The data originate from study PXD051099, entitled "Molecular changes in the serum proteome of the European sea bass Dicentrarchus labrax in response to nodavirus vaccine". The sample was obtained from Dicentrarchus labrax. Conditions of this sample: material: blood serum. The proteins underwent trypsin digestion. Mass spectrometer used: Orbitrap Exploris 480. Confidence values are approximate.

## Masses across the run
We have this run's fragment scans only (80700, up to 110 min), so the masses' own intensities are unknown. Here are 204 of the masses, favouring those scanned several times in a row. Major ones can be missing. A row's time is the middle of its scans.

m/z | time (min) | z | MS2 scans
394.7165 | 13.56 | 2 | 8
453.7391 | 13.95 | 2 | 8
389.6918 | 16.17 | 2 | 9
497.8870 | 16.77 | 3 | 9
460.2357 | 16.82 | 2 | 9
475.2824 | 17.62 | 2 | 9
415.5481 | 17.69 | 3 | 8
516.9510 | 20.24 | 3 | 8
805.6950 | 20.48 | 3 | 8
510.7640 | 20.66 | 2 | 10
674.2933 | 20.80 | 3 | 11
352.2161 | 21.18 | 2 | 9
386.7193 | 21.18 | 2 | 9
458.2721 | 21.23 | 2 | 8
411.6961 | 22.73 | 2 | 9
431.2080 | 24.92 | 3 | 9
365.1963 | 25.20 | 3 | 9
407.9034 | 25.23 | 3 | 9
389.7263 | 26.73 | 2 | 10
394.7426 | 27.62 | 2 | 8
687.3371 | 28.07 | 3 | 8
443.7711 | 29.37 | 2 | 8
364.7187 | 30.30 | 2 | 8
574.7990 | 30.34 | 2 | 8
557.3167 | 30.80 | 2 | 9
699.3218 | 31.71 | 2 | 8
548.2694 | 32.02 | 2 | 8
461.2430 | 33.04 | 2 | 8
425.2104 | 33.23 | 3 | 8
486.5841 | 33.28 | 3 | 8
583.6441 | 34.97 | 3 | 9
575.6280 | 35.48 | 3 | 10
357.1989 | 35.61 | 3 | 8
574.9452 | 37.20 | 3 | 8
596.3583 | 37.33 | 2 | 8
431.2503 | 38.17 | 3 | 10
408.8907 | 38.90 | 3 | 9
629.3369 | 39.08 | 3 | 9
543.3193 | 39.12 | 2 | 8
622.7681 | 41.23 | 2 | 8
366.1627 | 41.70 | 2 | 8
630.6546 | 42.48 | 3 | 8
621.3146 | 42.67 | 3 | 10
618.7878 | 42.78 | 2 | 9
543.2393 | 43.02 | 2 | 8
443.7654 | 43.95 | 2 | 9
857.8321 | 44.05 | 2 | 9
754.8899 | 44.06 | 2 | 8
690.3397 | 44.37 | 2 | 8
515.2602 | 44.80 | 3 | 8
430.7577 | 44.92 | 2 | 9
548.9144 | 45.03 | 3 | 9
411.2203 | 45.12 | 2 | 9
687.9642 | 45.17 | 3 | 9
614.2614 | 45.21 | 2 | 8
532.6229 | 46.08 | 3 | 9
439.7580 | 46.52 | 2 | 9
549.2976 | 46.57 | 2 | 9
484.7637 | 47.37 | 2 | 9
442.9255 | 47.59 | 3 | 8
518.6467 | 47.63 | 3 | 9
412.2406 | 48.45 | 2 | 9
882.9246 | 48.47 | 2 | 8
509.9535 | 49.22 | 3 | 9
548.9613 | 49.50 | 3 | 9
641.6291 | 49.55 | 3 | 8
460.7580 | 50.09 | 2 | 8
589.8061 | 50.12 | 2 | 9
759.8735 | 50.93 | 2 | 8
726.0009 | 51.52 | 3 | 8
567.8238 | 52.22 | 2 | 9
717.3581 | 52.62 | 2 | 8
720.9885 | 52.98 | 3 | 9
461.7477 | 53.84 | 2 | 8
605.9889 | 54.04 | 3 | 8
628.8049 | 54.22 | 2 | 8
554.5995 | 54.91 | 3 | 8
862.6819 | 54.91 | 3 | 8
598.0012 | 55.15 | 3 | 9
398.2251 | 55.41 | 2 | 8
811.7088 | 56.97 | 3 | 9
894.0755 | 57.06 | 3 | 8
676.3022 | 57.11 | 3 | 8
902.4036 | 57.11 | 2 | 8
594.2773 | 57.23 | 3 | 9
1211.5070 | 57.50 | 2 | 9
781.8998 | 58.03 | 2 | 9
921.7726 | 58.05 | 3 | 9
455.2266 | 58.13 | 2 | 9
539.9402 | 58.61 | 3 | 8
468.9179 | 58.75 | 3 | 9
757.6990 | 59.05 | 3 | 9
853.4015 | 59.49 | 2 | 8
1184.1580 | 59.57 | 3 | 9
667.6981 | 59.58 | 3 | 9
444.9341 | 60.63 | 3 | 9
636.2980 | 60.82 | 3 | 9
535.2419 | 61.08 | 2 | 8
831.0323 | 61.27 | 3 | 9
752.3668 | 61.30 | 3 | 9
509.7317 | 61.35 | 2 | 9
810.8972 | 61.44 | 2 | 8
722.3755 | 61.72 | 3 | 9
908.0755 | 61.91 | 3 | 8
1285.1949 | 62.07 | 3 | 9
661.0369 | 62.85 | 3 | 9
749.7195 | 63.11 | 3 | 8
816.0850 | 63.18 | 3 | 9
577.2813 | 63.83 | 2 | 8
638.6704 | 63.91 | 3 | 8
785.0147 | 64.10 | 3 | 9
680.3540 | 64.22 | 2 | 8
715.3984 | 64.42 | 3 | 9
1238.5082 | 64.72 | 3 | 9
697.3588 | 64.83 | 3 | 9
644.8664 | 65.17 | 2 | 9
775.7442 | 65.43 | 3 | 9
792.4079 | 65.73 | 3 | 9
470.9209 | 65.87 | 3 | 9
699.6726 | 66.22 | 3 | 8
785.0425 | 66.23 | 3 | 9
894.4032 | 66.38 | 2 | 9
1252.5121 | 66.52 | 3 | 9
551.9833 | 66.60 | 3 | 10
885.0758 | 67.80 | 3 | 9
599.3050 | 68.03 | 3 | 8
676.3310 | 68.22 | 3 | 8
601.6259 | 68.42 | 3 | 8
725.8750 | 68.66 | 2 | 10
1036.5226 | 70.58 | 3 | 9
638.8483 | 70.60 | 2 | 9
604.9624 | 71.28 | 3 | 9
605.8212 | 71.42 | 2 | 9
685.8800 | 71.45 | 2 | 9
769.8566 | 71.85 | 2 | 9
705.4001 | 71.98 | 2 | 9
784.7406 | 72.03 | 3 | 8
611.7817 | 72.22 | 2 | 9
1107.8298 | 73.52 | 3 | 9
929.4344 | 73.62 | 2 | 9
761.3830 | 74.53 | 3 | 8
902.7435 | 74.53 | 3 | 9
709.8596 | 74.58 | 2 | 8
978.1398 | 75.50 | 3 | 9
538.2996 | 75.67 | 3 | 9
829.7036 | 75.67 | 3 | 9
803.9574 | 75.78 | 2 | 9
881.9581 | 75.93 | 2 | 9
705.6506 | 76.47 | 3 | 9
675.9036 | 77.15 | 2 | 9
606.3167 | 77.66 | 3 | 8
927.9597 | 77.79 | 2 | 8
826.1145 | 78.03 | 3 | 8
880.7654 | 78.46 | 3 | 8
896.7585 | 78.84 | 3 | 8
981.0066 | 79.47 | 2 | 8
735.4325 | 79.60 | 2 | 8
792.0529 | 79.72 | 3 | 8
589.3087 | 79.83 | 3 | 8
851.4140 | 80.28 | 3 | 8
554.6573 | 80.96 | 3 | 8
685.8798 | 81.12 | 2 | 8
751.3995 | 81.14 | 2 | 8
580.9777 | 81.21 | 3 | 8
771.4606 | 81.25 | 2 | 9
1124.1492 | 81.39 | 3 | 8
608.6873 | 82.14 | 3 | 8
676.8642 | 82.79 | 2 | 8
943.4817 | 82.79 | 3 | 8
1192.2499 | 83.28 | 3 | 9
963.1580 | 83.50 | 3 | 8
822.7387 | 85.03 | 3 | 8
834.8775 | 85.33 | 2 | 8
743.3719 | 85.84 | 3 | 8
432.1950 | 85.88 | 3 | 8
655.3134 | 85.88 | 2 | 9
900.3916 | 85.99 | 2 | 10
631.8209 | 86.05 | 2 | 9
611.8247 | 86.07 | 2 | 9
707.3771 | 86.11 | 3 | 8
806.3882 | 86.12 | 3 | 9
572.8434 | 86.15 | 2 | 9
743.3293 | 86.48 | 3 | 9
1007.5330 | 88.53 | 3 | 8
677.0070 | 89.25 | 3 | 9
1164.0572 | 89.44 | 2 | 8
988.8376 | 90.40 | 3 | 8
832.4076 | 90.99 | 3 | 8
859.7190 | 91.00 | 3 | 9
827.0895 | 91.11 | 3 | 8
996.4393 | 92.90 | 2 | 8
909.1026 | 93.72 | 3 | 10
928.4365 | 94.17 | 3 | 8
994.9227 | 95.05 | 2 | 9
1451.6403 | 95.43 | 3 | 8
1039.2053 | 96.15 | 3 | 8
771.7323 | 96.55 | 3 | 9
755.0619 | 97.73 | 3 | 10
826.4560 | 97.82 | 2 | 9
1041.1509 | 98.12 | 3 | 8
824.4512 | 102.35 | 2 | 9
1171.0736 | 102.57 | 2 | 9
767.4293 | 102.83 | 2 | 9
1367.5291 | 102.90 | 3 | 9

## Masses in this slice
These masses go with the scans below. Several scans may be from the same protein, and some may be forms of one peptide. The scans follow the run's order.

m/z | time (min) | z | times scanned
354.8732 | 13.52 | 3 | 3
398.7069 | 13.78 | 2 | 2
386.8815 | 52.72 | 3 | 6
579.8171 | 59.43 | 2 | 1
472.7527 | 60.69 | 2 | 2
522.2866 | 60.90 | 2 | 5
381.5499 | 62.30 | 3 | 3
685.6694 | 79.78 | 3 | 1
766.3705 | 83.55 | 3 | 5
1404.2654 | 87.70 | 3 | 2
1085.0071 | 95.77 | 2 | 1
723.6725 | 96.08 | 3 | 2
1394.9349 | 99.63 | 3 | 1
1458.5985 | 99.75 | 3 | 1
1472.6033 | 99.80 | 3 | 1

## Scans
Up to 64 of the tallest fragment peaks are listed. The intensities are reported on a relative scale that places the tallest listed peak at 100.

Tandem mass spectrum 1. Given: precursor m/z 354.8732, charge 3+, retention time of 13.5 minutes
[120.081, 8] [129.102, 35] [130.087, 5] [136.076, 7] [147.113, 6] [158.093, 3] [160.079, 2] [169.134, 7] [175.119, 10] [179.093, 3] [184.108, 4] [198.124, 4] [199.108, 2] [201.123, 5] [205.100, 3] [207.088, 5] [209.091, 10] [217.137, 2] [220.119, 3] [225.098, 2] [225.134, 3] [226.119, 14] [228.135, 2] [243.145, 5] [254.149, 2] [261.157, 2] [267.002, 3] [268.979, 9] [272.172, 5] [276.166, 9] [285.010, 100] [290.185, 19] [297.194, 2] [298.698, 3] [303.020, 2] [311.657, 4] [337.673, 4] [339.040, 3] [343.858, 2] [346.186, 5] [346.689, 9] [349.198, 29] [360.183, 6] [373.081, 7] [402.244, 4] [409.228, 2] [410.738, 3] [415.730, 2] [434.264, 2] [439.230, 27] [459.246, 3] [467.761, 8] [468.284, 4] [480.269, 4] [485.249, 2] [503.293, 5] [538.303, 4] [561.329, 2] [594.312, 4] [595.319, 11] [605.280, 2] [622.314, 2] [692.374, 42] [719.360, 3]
Annotated peaks: 175.119 [y1 +R]; 276.166 [y2 +T]; 439.230 [y3 +Y]; 220.119 [y3^2+]; 538.303 [y4 +V]; 595.319 [y5 +G]; 692.374 [y6 +P]; 346.689 [y6^2+]; 410.738 [y7^2+ +K]; 467.761 [y8^2+ +N]; 243.145 [b2 +KN]; 158.093 [y1-NH3]; 459.246 [y8-NH3^2+]; 225.134 [b2-H2O]; 226.119 [b2-NH3]; 349.198 [precursor-NH3^3+]; 254.149 [internal PGV]; 136.076 [imm. Y]
Proposed peptides:
1. KNKPGVYTR (99%)
Protein: trypsin (A0A8C4NXA2)

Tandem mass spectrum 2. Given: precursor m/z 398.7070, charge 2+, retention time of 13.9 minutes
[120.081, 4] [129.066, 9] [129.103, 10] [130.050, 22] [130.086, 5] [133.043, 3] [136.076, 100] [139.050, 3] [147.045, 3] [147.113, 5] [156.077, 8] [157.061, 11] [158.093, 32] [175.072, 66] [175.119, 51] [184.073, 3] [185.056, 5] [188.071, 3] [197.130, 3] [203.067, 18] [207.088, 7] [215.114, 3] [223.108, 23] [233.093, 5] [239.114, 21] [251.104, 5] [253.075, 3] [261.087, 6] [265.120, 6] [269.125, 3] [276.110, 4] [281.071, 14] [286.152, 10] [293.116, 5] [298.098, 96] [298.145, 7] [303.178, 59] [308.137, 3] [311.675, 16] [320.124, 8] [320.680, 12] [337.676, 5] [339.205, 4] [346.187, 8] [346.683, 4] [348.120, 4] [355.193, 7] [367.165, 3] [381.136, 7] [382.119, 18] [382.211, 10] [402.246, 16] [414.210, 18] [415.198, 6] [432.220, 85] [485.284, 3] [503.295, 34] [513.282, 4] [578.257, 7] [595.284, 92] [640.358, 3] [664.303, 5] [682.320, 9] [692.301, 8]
Annotated peaks: no ion series assigned
Proposed peptides: no confident match

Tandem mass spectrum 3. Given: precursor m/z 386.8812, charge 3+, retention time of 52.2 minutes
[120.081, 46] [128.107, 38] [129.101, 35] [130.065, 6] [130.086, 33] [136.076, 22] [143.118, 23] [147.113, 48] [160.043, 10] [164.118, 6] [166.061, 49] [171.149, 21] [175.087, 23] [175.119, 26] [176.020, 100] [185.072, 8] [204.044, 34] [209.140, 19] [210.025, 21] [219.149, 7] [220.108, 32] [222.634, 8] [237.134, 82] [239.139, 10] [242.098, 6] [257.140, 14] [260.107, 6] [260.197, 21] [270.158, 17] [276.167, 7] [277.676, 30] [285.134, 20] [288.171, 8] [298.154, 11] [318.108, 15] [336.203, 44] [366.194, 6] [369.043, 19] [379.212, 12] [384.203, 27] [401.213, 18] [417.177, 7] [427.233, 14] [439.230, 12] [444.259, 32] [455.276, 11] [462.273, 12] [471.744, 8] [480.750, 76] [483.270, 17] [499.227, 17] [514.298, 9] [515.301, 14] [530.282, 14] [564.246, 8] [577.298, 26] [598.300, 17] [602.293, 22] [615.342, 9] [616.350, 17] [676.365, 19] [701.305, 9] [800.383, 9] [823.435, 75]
Annotated peaks: 147.113 [y1 +K]; 260.197 [y2 +I]; 462.273 [y3 +W(ox)]; 577.298 [y4 +D]; 676.365 [y5 +V]; 823.435 [y6 +F]; 480.750 [y7^2+ +H]; 530.282 [y8^2+ +V]; 336.203 [b3 +VVH]; 483.270 [b4 +F]; 129.101 [y1-H2O]; 130.086 [y1-NH3]; 444.259 [y3-H2O]; 471.744 [y7-H2O^2+]; 171.149 [a2]; 455.276 [a4]; 384.203 [internal VHF]; 417.177 [internal VDW(ox)]; 499.227 [internal HFVD]; 564.246 [internal FVDW(ox)]; 120.081 [imm. F]
Proposed peptides:
1. VVHFVDW(ox)IK (90%)
Protein: trypsin (A0A8C4NXA2)

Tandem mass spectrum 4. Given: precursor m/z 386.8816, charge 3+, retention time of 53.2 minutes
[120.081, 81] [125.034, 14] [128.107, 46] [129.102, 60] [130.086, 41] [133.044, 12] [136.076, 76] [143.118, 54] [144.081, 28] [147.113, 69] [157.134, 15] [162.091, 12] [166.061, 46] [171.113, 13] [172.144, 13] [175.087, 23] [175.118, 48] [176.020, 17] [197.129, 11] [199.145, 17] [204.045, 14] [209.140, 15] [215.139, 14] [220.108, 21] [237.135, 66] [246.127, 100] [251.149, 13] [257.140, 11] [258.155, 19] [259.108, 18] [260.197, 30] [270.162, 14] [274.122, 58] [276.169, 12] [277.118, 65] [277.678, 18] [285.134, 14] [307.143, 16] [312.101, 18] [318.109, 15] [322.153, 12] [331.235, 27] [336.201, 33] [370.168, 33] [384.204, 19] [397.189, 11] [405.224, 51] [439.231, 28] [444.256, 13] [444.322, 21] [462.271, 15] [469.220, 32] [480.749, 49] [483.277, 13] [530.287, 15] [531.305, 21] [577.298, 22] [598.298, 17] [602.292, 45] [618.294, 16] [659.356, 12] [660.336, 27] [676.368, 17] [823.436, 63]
Same precursor as scan 3. Recurring here: scan 3's y1, y2, y3, y4, y5, y6, y7^2+ and y8^2+.
Annotated peaks: 147.113 [y1 +K]; 260.197 [y2 +I]; 462.271 [y3 +W(ox)]; 577.298 [y4 +D]; 676.368 [y5 +V]; 823.436 [y6 +F]; 480.749 [y7^2+ +H]; 530.287 [y8^2+ +V]; 199.145 [b2 +VV]; 336.201 [b3 +H]; 483.277 [b4 +F]; 129.102 [y1-H2O]; 130.086 [y1-NH3]; 384.204 [internal VHF]; 120.081 [imm. F]
Proposed peptides:
1. VVHFVDW(ox)IK (90%)
Protein: trypsin (A0A8C4NXA2)

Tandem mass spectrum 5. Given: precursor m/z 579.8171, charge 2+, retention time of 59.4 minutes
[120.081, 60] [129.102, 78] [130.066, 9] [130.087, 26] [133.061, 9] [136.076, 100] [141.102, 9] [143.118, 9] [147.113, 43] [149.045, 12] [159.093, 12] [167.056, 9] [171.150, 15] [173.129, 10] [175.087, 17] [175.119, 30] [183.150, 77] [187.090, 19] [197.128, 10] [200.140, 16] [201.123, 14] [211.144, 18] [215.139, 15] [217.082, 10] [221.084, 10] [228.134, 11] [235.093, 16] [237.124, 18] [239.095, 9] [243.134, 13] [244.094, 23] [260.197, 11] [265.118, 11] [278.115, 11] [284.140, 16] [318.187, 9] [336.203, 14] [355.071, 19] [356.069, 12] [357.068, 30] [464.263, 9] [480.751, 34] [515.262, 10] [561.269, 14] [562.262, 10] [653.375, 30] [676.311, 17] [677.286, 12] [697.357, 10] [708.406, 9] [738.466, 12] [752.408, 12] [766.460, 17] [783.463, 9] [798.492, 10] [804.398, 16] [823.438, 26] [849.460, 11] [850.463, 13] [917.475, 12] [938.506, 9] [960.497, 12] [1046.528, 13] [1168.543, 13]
The same neutral mass as scan 3, in a different charge state, but 7 min later. Shared peaks include that scan's b3, y1, y2, y6 and y7^2+.
Annotated peaks: 147.113 [y1 +K]; 260.197 [y2 +I]; 823.438 [y6]; 960.497 [y7 +H]; 480.751 [y7^2+]; 336.203 [b3 +VVH]; 129.102 [y1-H2O]; 130.087 [y1-NH3]; 171.150 [a2]; 120.081 [imm. F]; 159.093 [imm. W]
Proposed peptides:
1. VVHFVDW(ox)IK (75%)
Protein: trypsin (A0A8C4NXA2), if the peptide is right

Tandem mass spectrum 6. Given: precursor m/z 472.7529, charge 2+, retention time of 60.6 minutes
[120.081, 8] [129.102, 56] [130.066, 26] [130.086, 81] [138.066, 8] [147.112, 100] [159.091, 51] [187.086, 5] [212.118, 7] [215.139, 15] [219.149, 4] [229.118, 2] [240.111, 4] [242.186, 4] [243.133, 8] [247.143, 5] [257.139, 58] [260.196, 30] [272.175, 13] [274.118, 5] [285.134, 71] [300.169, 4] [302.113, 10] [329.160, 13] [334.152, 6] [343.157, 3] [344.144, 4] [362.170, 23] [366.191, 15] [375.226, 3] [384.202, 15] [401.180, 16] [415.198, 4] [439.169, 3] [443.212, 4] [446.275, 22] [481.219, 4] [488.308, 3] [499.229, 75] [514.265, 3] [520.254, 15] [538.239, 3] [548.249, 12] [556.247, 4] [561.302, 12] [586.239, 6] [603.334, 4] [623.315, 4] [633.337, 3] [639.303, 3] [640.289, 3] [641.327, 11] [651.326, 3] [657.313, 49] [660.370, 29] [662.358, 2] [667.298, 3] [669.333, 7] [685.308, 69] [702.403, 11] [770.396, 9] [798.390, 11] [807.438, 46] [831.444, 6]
Annotated peaks: 147.112 [y1 +K]; 260.196 [y2 +I]; 446.275 [y3 +W]; 561.302 [y4 +D]; 660.370 [y5 +V]; 807.438 [y6 +F]; 285.134 [b2 +HF]; 384.202 [b3 +V]; 499.229 [b4 +D]; 685.308 [b5 +W]; 343.157 [b5^2+]; 798.390 [b6 +I]; 129.102 [y1-H2O]; 130.086 [y1-NH3]; 242.186 [y2-H2O]; 366.191 [b3-H2O]; 481.219 [b4-H2O]; 667.298 [b5-H2O]; 334.152 [b5-H2O^2+]; 257.139 [a2]; 657.313 [a5]; 770.396 [a6]; 219.149 [internal FV-CO]; 247.143 [internal FV]; 272.175 [internal WI-CO]; 274.118 [internal DW-CO]; 300.169 [internal WI]; 302.113 [internal DW]; 362.170 [internal FVD]; 401.180 [internal VDW]; 415.198 [internal DWI]; 514.265 [internal VDWI]; 548.249 [internal FVDW]; 120.081 [imm. F]; 159.091 [imm. W]
Proposed peptides:
1. HFVDWIK (99%)
Protein: trypsin (A0A8C4NXA2)

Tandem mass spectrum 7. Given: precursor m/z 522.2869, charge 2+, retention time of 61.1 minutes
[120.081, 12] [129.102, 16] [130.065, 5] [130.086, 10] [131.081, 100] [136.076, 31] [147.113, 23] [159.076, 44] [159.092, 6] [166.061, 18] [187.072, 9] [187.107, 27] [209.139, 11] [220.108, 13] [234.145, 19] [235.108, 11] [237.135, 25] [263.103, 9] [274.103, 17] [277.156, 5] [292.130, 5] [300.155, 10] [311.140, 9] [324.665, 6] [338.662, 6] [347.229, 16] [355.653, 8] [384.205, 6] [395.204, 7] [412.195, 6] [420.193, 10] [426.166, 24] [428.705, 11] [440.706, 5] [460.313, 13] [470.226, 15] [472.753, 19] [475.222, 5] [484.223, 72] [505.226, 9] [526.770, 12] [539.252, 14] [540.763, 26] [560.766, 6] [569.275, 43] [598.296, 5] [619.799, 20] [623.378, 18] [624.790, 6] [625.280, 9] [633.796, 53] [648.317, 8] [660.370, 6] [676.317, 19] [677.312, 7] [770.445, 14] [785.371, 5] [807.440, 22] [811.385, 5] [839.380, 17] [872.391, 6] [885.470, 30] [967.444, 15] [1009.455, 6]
Against scan 6, this peptide measures about 99.07 Da heavier. Recurring here: that scan's y1, y5 and y6. Shifted by that mass: that scan's b2 to 384.205 (b3 here), b4 to 598.296 (b5 here).
Annotated peaks: 147.113 [y1 +K]; 660.370 [y5]; 807.440 [y6 +F]; 472.753 [y7^2+ +H]; 237.135 [b2 +VH]; 384.205 [b3 +F]; 598.296 [b5 +VD]; 129.102 [y1-H2O]; 130.086 [y1-NH3]; 209.139 [a2]; 120.081 [imm. F]; 159.092 [imm. W]
Proposed peptides:
1. VHFVDWIK (80%)
Protein: trypsin (A0A8C4NXA2), if the peptide is right

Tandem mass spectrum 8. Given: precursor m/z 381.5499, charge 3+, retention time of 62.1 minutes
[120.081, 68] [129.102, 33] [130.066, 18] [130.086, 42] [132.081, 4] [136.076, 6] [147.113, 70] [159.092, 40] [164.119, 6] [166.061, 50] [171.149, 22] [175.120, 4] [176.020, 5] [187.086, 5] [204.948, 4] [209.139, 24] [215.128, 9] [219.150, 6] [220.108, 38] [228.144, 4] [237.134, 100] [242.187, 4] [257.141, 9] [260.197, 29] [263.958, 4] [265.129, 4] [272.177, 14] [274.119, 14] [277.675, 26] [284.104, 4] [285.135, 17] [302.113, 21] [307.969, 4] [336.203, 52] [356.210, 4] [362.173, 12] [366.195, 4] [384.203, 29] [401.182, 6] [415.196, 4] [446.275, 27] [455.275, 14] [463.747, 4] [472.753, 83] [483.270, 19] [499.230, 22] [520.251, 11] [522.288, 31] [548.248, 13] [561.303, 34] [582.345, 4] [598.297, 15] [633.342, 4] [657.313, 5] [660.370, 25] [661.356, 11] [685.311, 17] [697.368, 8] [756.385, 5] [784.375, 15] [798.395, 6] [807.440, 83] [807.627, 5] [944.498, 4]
Against scan 3, this peptide measures about 15.99 Da lighter. Shared peaks include scan 3's b3, b4, y1 and y2. Moved by the same mass, divided by the ion's charge: that scan's y3 to 446.275, y4 to 561.303, y5 to 660.370, y6 to 807.440, y7^2+ to 472.753.
Annotated peaks: 147.113 [y1 +K]; 260.197 [y2 +I]; 446.275 [y3 +W]; 561.303 [y4 +D]; 660.370 [y5 +V]; 807.440 [y6 +F]; 944.498 [y7 +H]; 472.753 [y7^2+]; 522.288 [y8^2+ +V]; 336.203 [b3 +VVH]; 483.270 [b4 +F]; 582.345 [b5 +V]; 697.368 [b6 +D]; 129.102 [y1-H2O]; 130.086 [y1-NH3]; 242.187 [y2-H2O]; 215.128 [y3-NH3^2+]; 463.747 [y7-H2O^2+]; 171.149 [a2]; 455.275 [a4]; 209.139 [internal VH-CO]; 237.134 [internal VH]; 257.141 [internal HF-CO]; 274.119 [internal DW-CO]; 285.135 [internal HF]; 302.113 [internal DW]; 362.173 [internal FVD]; 384.203 [internal VHF]; 401.182 [internal VDW]; 415.196 [internal DWI]; 499.230 [internal HFVD]; 548.248 [internal FVDW]; 120.081 [imm. F]; 159.092 [imm. W]
Proposed peptides:
1. VVHFVDWIK (99%)
Protein: trypsin (A0A8C4NXA2)

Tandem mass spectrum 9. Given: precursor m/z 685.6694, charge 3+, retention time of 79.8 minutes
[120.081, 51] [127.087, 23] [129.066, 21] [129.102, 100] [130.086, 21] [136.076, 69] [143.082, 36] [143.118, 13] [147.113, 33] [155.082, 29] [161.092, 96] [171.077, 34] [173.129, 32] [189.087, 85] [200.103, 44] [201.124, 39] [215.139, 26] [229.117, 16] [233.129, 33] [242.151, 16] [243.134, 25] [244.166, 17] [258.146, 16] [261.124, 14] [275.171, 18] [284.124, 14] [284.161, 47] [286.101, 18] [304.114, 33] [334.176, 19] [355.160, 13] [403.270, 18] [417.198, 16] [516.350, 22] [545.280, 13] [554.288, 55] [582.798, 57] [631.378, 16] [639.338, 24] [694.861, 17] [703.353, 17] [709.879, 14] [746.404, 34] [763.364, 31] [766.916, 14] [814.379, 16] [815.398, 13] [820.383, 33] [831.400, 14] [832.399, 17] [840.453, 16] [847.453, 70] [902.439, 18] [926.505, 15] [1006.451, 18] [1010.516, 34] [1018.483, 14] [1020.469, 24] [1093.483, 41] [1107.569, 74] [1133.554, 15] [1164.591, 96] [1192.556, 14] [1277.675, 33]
Annotated peaks: 147.113 [y1 +K]; 1006.451 [y8]; 1093.483 [y9 +S]; 1192.556 [y10 +V]; 189.087 [b2 +ST]; 304.114 [b3 +D]; 417.198 [b4 +I]; 129.102 [y1-H2O]; 130.086 [y1-NH3]; 171.077 [b2-H2O]; 286.101 [b3-H2O]; 161.092 [a2]; 334.176 [internal IYG]; 136.076 [imm. Y]
Proposed peptides:
1. STDIIYGLVSWGDQC(cam)GRK (99%)
Protein: trypsin (A0A8C4NXA2)

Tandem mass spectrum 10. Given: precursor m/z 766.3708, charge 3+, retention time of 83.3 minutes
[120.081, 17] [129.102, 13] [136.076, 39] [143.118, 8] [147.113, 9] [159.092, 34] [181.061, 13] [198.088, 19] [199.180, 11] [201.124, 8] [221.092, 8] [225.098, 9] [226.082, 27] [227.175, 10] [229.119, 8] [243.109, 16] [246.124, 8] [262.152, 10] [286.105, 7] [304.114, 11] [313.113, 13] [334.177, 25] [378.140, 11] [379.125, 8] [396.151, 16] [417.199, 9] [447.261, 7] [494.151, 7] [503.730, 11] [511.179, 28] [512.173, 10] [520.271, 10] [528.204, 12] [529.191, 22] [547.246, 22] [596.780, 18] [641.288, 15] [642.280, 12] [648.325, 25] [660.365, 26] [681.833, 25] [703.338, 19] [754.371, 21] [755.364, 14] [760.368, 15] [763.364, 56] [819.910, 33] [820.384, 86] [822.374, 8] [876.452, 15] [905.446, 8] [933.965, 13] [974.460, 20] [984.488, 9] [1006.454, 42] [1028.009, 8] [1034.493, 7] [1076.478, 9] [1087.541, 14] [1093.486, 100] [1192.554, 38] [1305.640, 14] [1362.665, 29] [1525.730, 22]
Relative to scan 9, this peptide measures about 242.10 Da heavier. The peaks in common include that scan's y1, y8, y9 and y10.
Annotated peaks: 147.113 [y1 +K]; 520.271 [y4 +C(cam)GR]; 648.325 [y5 +Q]; 820.384 [y7 +GD]; 1006.454 [y8 +W]; 503.730 [y8^2+]; 1093.486 [y9 +S]; 547.246 [y9^2+]; 1192.554 [y10 +V]; 596.780 [y10^2+]; 1305.640 [y11 +L]; 1362.665 [y12 +G]; 681.833 [y12^2+]; 1525.730 [y13 +Y]; 819.910 [y14^2+ +I]; 876.452 [y15^2+ +I]; 933.965 [y16^2+ +D]; 984.488 [y17^2+ +T]; 1028.009 [y18^2+ +S]; 243.109 [b2 +QN]; 129.102 [y1-H2O]; 225.098 [b2-H2O]; 226.082 [b2-NH3]; 313.113 [b3-NH3]; 528.204 [b5-H2O]; 529.191 [b5-NH3]; 641.288 [b6-H2O]; 642.280 [b6-NH3]; 754.371 [b7-H2O]; 755.364 [b7-NH3]; 974.460 [b9-H2O]; 1087.541 [b10-H2O]; 760.368 [precursor-H2O^3+]; 199.180 [internal II-CO]; 201.124 [internal DI-CO]; 221.092 [internal YG]; 227.175 [internal II]; 229.119 [internal DI]; 286.105 [internal STD-H2O]; 304.114 [internal STD]; 334.177 [internal IYG]; 417.199 [internal STDI]; 447.261 [internal IIYG]; 136.076 [imm. Y]; 159.092 [imm. W]
Proposed peptides:
1. QNSTDIIYGLVSWGDQC(cam)GRK (99%)
Protein: trypsin (A0A8C4NXA2)

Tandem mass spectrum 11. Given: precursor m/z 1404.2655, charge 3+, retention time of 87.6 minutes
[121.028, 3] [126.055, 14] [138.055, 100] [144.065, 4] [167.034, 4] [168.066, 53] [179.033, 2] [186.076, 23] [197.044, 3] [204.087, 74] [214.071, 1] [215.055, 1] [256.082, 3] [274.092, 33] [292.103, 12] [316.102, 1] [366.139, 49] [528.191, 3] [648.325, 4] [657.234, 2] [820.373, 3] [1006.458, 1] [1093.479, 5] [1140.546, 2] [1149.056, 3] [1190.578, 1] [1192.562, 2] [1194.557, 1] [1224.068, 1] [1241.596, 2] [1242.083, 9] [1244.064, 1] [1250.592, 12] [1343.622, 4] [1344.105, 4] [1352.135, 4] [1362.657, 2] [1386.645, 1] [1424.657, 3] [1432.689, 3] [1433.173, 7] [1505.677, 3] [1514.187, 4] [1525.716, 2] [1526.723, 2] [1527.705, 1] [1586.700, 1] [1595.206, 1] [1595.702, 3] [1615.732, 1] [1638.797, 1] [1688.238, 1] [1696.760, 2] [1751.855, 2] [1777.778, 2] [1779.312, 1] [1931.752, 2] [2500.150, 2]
Annotated peaks: 648.325 [y5]; 820.373 [y7 +GD]; 1006.458 [y8 +W]; 1093.479 [y9 +S]; 1192.562 [y10 +V]; 1362.657 [y12 +GL]; 1525.716 [y13 +Y]; 1638.797 [y14 +I]; 1751.855 [y15 +I]; 138.055 [ox HexNAc fragment]; 144.065 [ox HexNAc fragment]; 168.066 [ox HexNAc-2H2O]; 186.076 [ox HexNAc-H2O]; 204.087 [ox HexNAc]; 274.092 [ox NeuAc-H2O]; 292.103 [ox NeuAc]; 366.139 [ox HexHexNAc]; 528.191 [ox Hex2HexNAc]; 657.234 [ox HexHexNAcNeuAc]; 1149.056 [Y0^2+]; 1250.592 [Y1^2+]; 1352.135 [Y2^2+]; 1433.173 [Y3^2+]; 1514.187 [Y4^2+]; 1595.206 [Y5^2+]; 2500.150 [Y1]; 1526.723 [y13 isotope]; 1595.702 [Y5^2+ isotope]
Proposed peptides:
1. QN(HexNAc4Hex5NeuAc1)STDIIYGLVSWGDQC(cam)GRK (90%)
Protein: trypsin (A0A8C4NXA2)

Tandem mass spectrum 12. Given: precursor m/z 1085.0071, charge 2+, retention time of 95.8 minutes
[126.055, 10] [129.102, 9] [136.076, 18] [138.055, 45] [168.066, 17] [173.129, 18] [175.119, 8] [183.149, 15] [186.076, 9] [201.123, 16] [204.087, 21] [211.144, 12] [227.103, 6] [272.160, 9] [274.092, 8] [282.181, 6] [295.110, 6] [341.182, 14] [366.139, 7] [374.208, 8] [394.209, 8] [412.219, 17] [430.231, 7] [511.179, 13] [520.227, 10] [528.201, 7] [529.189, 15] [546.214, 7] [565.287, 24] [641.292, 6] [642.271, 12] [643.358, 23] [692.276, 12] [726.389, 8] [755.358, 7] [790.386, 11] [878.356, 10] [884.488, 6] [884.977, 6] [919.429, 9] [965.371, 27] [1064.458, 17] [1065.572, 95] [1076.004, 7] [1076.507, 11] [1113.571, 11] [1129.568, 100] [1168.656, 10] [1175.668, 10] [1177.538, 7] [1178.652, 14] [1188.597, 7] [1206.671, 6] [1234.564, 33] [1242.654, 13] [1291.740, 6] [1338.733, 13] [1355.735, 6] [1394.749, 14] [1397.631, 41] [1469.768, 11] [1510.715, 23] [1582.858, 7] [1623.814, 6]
Compared with scan 10, the neutral mass is about 128.09 Da lighter. Shifted by that mass: scan 10's y5 to 520.227 (y4 here), y8 to 878.356 (y7 here), y10 to 1064.458 (y9 here), y11 to 1177.538 (y10 here), y12 to 1234.564 (y11 here).
Annotated peaks: 175.119 [y1 +R]; 520.227 [y4 +QC(cam)G]; 692.276 [y6 +GD]; 878.356 [y7 +W]; 1064.458 [y9 +VS]; 1177.538 [y10 +L]; 1234.564 [y11 +G]; 1397.631 [y12 +Y]; 1510.715 [y13 +I]; 1623.814 [y14 +I]; 546.214 [b5]; 528.201 [b5-H2O]; 529.189 [b5-NH3]; 641.292 [b6-H2O]; 642.271 [b6-NH3]; 755.358 [b7-NH3]; 1076.004 [precursor-H2O^2+]; 1076.507 [precursor-NH3^2+]; 136.076 [imm. Y]
Proposed peptides:
1. QNSTDIIYGLVSWGDQC(cam)GR (99%)
Protein: trypsin (A0A8C4NXA2)
Looks chimeric with: SIASAPALIKSEPEPIYM(ox)LIPLEMPSANVR/3 at m/z 1085.25, with 201.123 [b2]; 272.160 [b3]; 430.231 [b5]; 1113.571 [y10]; 1168.656 [b12]; 1394.749 [b14]

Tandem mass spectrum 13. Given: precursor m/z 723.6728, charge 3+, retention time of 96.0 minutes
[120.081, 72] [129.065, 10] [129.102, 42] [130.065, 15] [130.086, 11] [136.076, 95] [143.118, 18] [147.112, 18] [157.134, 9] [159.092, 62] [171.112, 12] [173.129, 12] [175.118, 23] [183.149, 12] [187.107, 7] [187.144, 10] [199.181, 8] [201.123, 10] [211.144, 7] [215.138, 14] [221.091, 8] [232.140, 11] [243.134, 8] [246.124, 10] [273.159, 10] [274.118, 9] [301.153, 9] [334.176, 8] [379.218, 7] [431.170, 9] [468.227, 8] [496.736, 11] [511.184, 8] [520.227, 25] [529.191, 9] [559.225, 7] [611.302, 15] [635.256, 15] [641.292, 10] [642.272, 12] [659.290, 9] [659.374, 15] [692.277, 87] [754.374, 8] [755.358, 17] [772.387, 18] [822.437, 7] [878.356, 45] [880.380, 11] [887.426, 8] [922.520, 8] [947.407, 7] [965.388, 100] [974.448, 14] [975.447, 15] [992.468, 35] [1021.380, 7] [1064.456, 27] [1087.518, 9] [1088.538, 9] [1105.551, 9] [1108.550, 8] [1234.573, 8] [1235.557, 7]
The same neutral mass as scan 12, at another charge and at about the same time. Shared peaks include that scan's y1, y4, y6, y7, y9 and y11.
Annotated peaks: 175.118 [y1 +R]; 232.140 [y2 +G]; 520.227 [y4 +QC(cam)]; 635.256 [y5 +D]; 692.277 [y6 +G]; 878.356 [y7 +W]; 965.388 [y8 +S]; 1064.456 [y9 +V]; 1234.573 [y11 +GL]; 772.387 [b7]; 992.468 [b9 +YG]; 1105.551 [b10 +L]; 431.170 [y7-NH3^2+]; 529.191 [b5-NH3]; 641.292 [b6-H2O]; 642.272 [b6-NH3]; 754.374 [b7-H2O]; 755.358 [b7-NH3]; 974.448 [b9-H2O]; 975.447 [b9-NH3]; 143.118 [internal GL-CO]; 171.112 [internal GL]; 187.107 [internal VS]; 221.091 [internal YG]; 246.124 [internal SW-CO]; 274.118 [internal SW]; 334.176 [internal IYG]; 136.076 [imm. Y]; 159.092 [imm. W]
Proposed peptides:
1. QNSTDIIYGLVSWGDQC(cam)GR (99%)
Protein: trypsin (A0A8C4NXA2)

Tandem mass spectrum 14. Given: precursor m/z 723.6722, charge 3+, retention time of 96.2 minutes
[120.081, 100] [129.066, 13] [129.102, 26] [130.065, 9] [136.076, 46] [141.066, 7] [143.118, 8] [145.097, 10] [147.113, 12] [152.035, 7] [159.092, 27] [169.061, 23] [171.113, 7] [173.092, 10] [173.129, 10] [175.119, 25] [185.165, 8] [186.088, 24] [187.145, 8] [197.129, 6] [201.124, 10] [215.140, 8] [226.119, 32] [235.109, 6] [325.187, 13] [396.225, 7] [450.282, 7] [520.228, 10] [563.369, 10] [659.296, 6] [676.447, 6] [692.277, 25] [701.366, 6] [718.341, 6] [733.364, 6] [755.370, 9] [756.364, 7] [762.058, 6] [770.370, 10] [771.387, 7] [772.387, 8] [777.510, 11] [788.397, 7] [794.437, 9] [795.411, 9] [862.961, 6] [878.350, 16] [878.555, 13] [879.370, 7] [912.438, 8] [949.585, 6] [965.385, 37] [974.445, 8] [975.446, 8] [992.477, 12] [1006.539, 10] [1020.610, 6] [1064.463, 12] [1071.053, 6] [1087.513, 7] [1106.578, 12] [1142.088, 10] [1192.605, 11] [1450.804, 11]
The same precursor as scan 13 and at about the same time. Recurring here: that scan's b7, b9, y1, y4, y6, y7, y8 and y9.
Annotated peaks: 175.119 [y1 +R]; 520.228 [y4 +QC(cam)G]; 692.277 [y6 +GD]; 878.350 [y7 +W]; 965.385 [y8 +S]; 1064.463 [y9 +V]; 659.296 [b6]; 772.387 [b7 +I]; 992.477 [b9 +YG]; 755.370 [b7-NH3]; 974.445 [b9-H2O]; 975.446 [b9-NH3]; 136.076 [imm. Y]; 159.092 [imm. W]
Proposed peptides:
1. QNSTDIIYGLVSWGDQC(cam)GR (99%)
Protein: trypsin (A0A8C4NXA2)

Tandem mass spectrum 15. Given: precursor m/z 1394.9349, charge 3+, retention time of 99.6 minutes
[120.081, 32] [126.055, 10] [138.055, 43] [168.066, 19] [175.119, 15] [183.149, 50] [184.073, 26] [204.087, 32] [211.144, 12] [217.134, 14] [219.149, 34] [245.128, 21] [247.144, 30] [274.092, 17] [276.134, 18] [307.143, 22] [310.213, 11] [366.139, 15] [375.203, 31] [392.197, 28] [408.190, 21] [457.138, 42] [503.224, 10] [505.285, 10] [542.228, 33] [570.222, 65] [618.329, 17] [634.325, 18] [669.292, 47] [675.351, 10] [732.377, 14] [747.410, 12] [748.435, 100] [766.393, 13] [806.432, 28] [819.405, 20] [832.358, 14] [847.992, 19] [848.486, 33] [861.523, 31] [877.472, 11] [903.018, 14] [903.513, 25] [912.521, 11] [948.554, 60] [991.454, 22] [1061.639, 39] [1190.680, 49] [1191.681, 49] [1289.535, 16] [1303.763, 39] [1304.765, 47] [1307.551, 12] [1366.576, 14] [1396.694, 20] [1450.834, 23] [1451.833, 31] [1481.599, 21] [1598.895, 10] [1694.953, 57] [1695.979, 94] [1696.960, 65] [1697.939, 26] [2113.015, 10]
Annotated peaks: 307.143 [y2 +C(cam)K]; 408.190 [y3 +T]; 618.329 [y5 +PL]; 675.351 [y6 +G]; 732.377 [y7 +G]; 819.405 [y8 +S]; 991.454 [y10 +GD]; 1366.576 [y13 +SC(cam)Q]; 1481.599 [y14 +D]; 457.138 [b4]; 570.222 [b5 +I]; 669.292 [b6 +V]; 832.358 [b7 +Y]; 542.228 [a5]; 120.081 [imm. F]
Proposed peptides:
1. C(pyrocam)SEPIVYGSVLDNTMFC(cam)AGYLQGGVDSC(cam)QGDSGGPLTC(cam)K (35%)
Protein: trypsin (A0A8C4NXA2), if the peptide is right

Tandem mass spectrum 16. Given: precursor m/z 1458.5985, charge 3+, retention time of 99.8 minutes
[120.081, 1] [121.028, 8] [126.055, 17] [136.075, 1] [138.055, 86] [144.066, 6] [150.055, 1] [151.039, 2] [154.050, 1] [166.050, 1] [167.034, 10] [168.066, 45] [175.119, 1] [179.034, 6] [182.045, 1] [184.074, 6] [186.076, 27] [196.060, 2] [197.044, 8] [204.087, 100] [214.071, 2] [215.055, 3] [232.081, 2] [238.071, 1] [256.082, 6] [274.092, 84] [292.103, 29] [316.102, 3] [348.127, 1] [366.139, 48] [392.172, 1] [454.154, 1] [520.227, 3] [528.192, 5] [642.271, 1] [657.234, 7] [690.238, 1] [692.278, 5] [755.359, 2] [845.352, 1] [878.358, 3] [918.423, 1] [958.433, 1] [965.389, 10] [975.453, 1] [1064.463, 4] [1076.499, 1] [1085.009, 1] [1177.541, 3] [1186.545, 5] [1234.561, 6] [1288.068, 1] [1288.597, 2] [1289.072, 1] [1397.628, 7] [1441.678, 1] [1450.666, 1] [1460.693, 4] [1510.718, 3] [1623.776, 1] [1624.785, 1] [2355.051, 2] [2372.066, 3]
Annotated peaks: 175.119 [y1 +R]; 392.172 [y3 +C(cam)G]; 520.227 [y4 +Q]; 692.278 [y6 +GD]; 878.358 [y7 +W]; 965.389 [y8 +S]; 1064.463 [y9 +V]; 1177.541 [y10 +L]; 1234.561 [y11 +G]; 1397.628 [y12 +Y]; 1510.718 [y13 +I]; 642.271 [b6-NH3]; 755.359 [b7-NH3]; 918.423 [b8-NH3]; 1460.693 [b13-NH3]; 138.055 [ox HexNAc fragment]; 144.066 [ox HexNAc fragment]; 168.066 [ox HexNAc-2H2O]; 186.076 [ox HexNAc-H2O]; 204.087 [ox HexNAc]; 274.092 [ox NeuAc-H2O]; 292.103 [ox NeuAc]; 366.139 [ox HexHexNAc]; 528.192 [ox Hex2HexNAc]; 657.234 [ox HexHexNAcNeuAc]; 1085.009 [Y0^2+]; 1186.545 [Y1^2+]; 2372.066 [Y1]; 136.075 [imm. Y]
Proposed peptides:
1. QN(HexNAc4Hex5NeuAc2)STDIIYGLVSWGDQC(cam)GR (90%)
Protein: trypsin (A0A8C4NXA2)

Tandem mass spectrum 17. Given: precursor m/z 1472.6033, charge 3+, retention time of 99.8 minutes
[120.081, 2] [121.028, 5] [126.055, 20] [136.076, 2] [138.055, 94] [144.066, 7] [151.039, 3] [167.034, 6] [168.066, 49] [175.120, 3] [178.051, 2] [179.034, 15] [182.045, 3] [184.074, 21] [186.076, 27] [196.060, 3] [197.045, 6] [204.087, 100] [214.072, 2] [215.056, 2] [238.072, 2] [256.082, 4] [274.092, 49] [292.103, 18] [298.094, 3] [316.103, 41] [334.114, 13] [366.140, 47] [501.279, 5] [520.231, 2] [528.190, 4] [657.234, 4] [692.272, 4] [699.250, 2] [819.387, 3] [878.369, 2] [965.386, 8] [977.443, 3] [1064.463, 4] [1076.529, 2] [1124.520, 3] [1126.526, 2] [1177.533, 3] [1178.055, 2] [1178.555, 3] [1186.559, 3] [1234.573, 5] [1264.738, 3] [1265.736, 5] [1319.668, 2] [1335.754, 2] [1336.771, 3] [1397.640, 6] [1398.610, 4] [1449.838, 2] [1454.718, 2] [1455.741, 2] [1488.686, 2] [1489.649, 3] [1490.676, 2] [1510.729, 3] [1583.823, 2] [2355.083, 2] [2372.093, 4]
Annotated peaks: no ion series assigned
Proposed peptides: unknown

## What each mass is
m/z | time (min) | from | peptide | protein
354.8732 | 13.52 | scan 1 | KNKPGVYTR | trypsin (A0A8C4NXA2)
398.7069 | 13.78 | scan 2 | unassigned | -
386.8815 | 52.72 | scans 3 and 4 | VVHFVDW(ox)IK | trypsin (A0A8C4NXA2)
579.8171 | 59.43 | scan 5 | VVHFVDW(ox)IK (uncertain) | trypsin (A0A8C4NXA2), if the peptide is right
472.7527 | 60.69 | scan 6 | HFVDWIK | trypsin (A0A8C4NXA2)
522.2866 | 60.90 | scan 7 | VHFVDWIK (uncertain) | trypsin (A0A8C4NXA2), if the peptide is right
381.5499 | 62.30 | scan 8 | VVHFVDWIK | trypsin (A0A8C4NXA2)
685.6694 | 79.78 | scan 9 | STDIIYGLVSWGDQC(cam)GRK | trypsin (A0A8C4NXA2)
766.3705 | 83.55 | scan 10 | QNSTDIIYGLVSWGDQC(cam)GRK | trypsin (A0A8C4NXA2)
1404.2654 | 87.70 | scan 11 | QN(HexNAc4Hex5NeuAc1)STDIIYGLVSWGDQC(cam)GRK | trypsin (A0A8C4NXA2)
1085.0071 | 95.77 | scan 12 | QNSTDIIYGLVSWGDQC(cam)GR | trypsin (A0A8C4NXA2)
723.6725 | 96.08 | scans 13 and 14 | QNSTDIIYGLVSWGDQC(cam)GR | trypsin (A0A8C4NXA2)
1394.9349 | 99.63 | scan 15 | C(pyrocam)SEPIVYGSVLDNTMFC(cam)AGYLQGGVDSC(cam)QGDSGGPLTC(cam)K (only a guess) | trypsin (A0A8C4NXA2), if the peptide is right
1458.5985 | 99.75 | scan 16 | QN(HexNAc4Hex5NeuAc2)STDIIYGLVSWGDQC(cam)GR | trypsin (A0A8C4NXA2)
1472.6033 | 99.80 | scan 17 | unassigned | -

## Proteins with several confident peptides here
- Scans 1, 3, 4, 6, 8, 9, 10, 11, 12, 13, 14 and 16: 6 peptides of trypsin (A0A8C4NXA2). These scans cover residues 535-571 of its 579 residues. Scans 5, 7 and 15 may belong here too.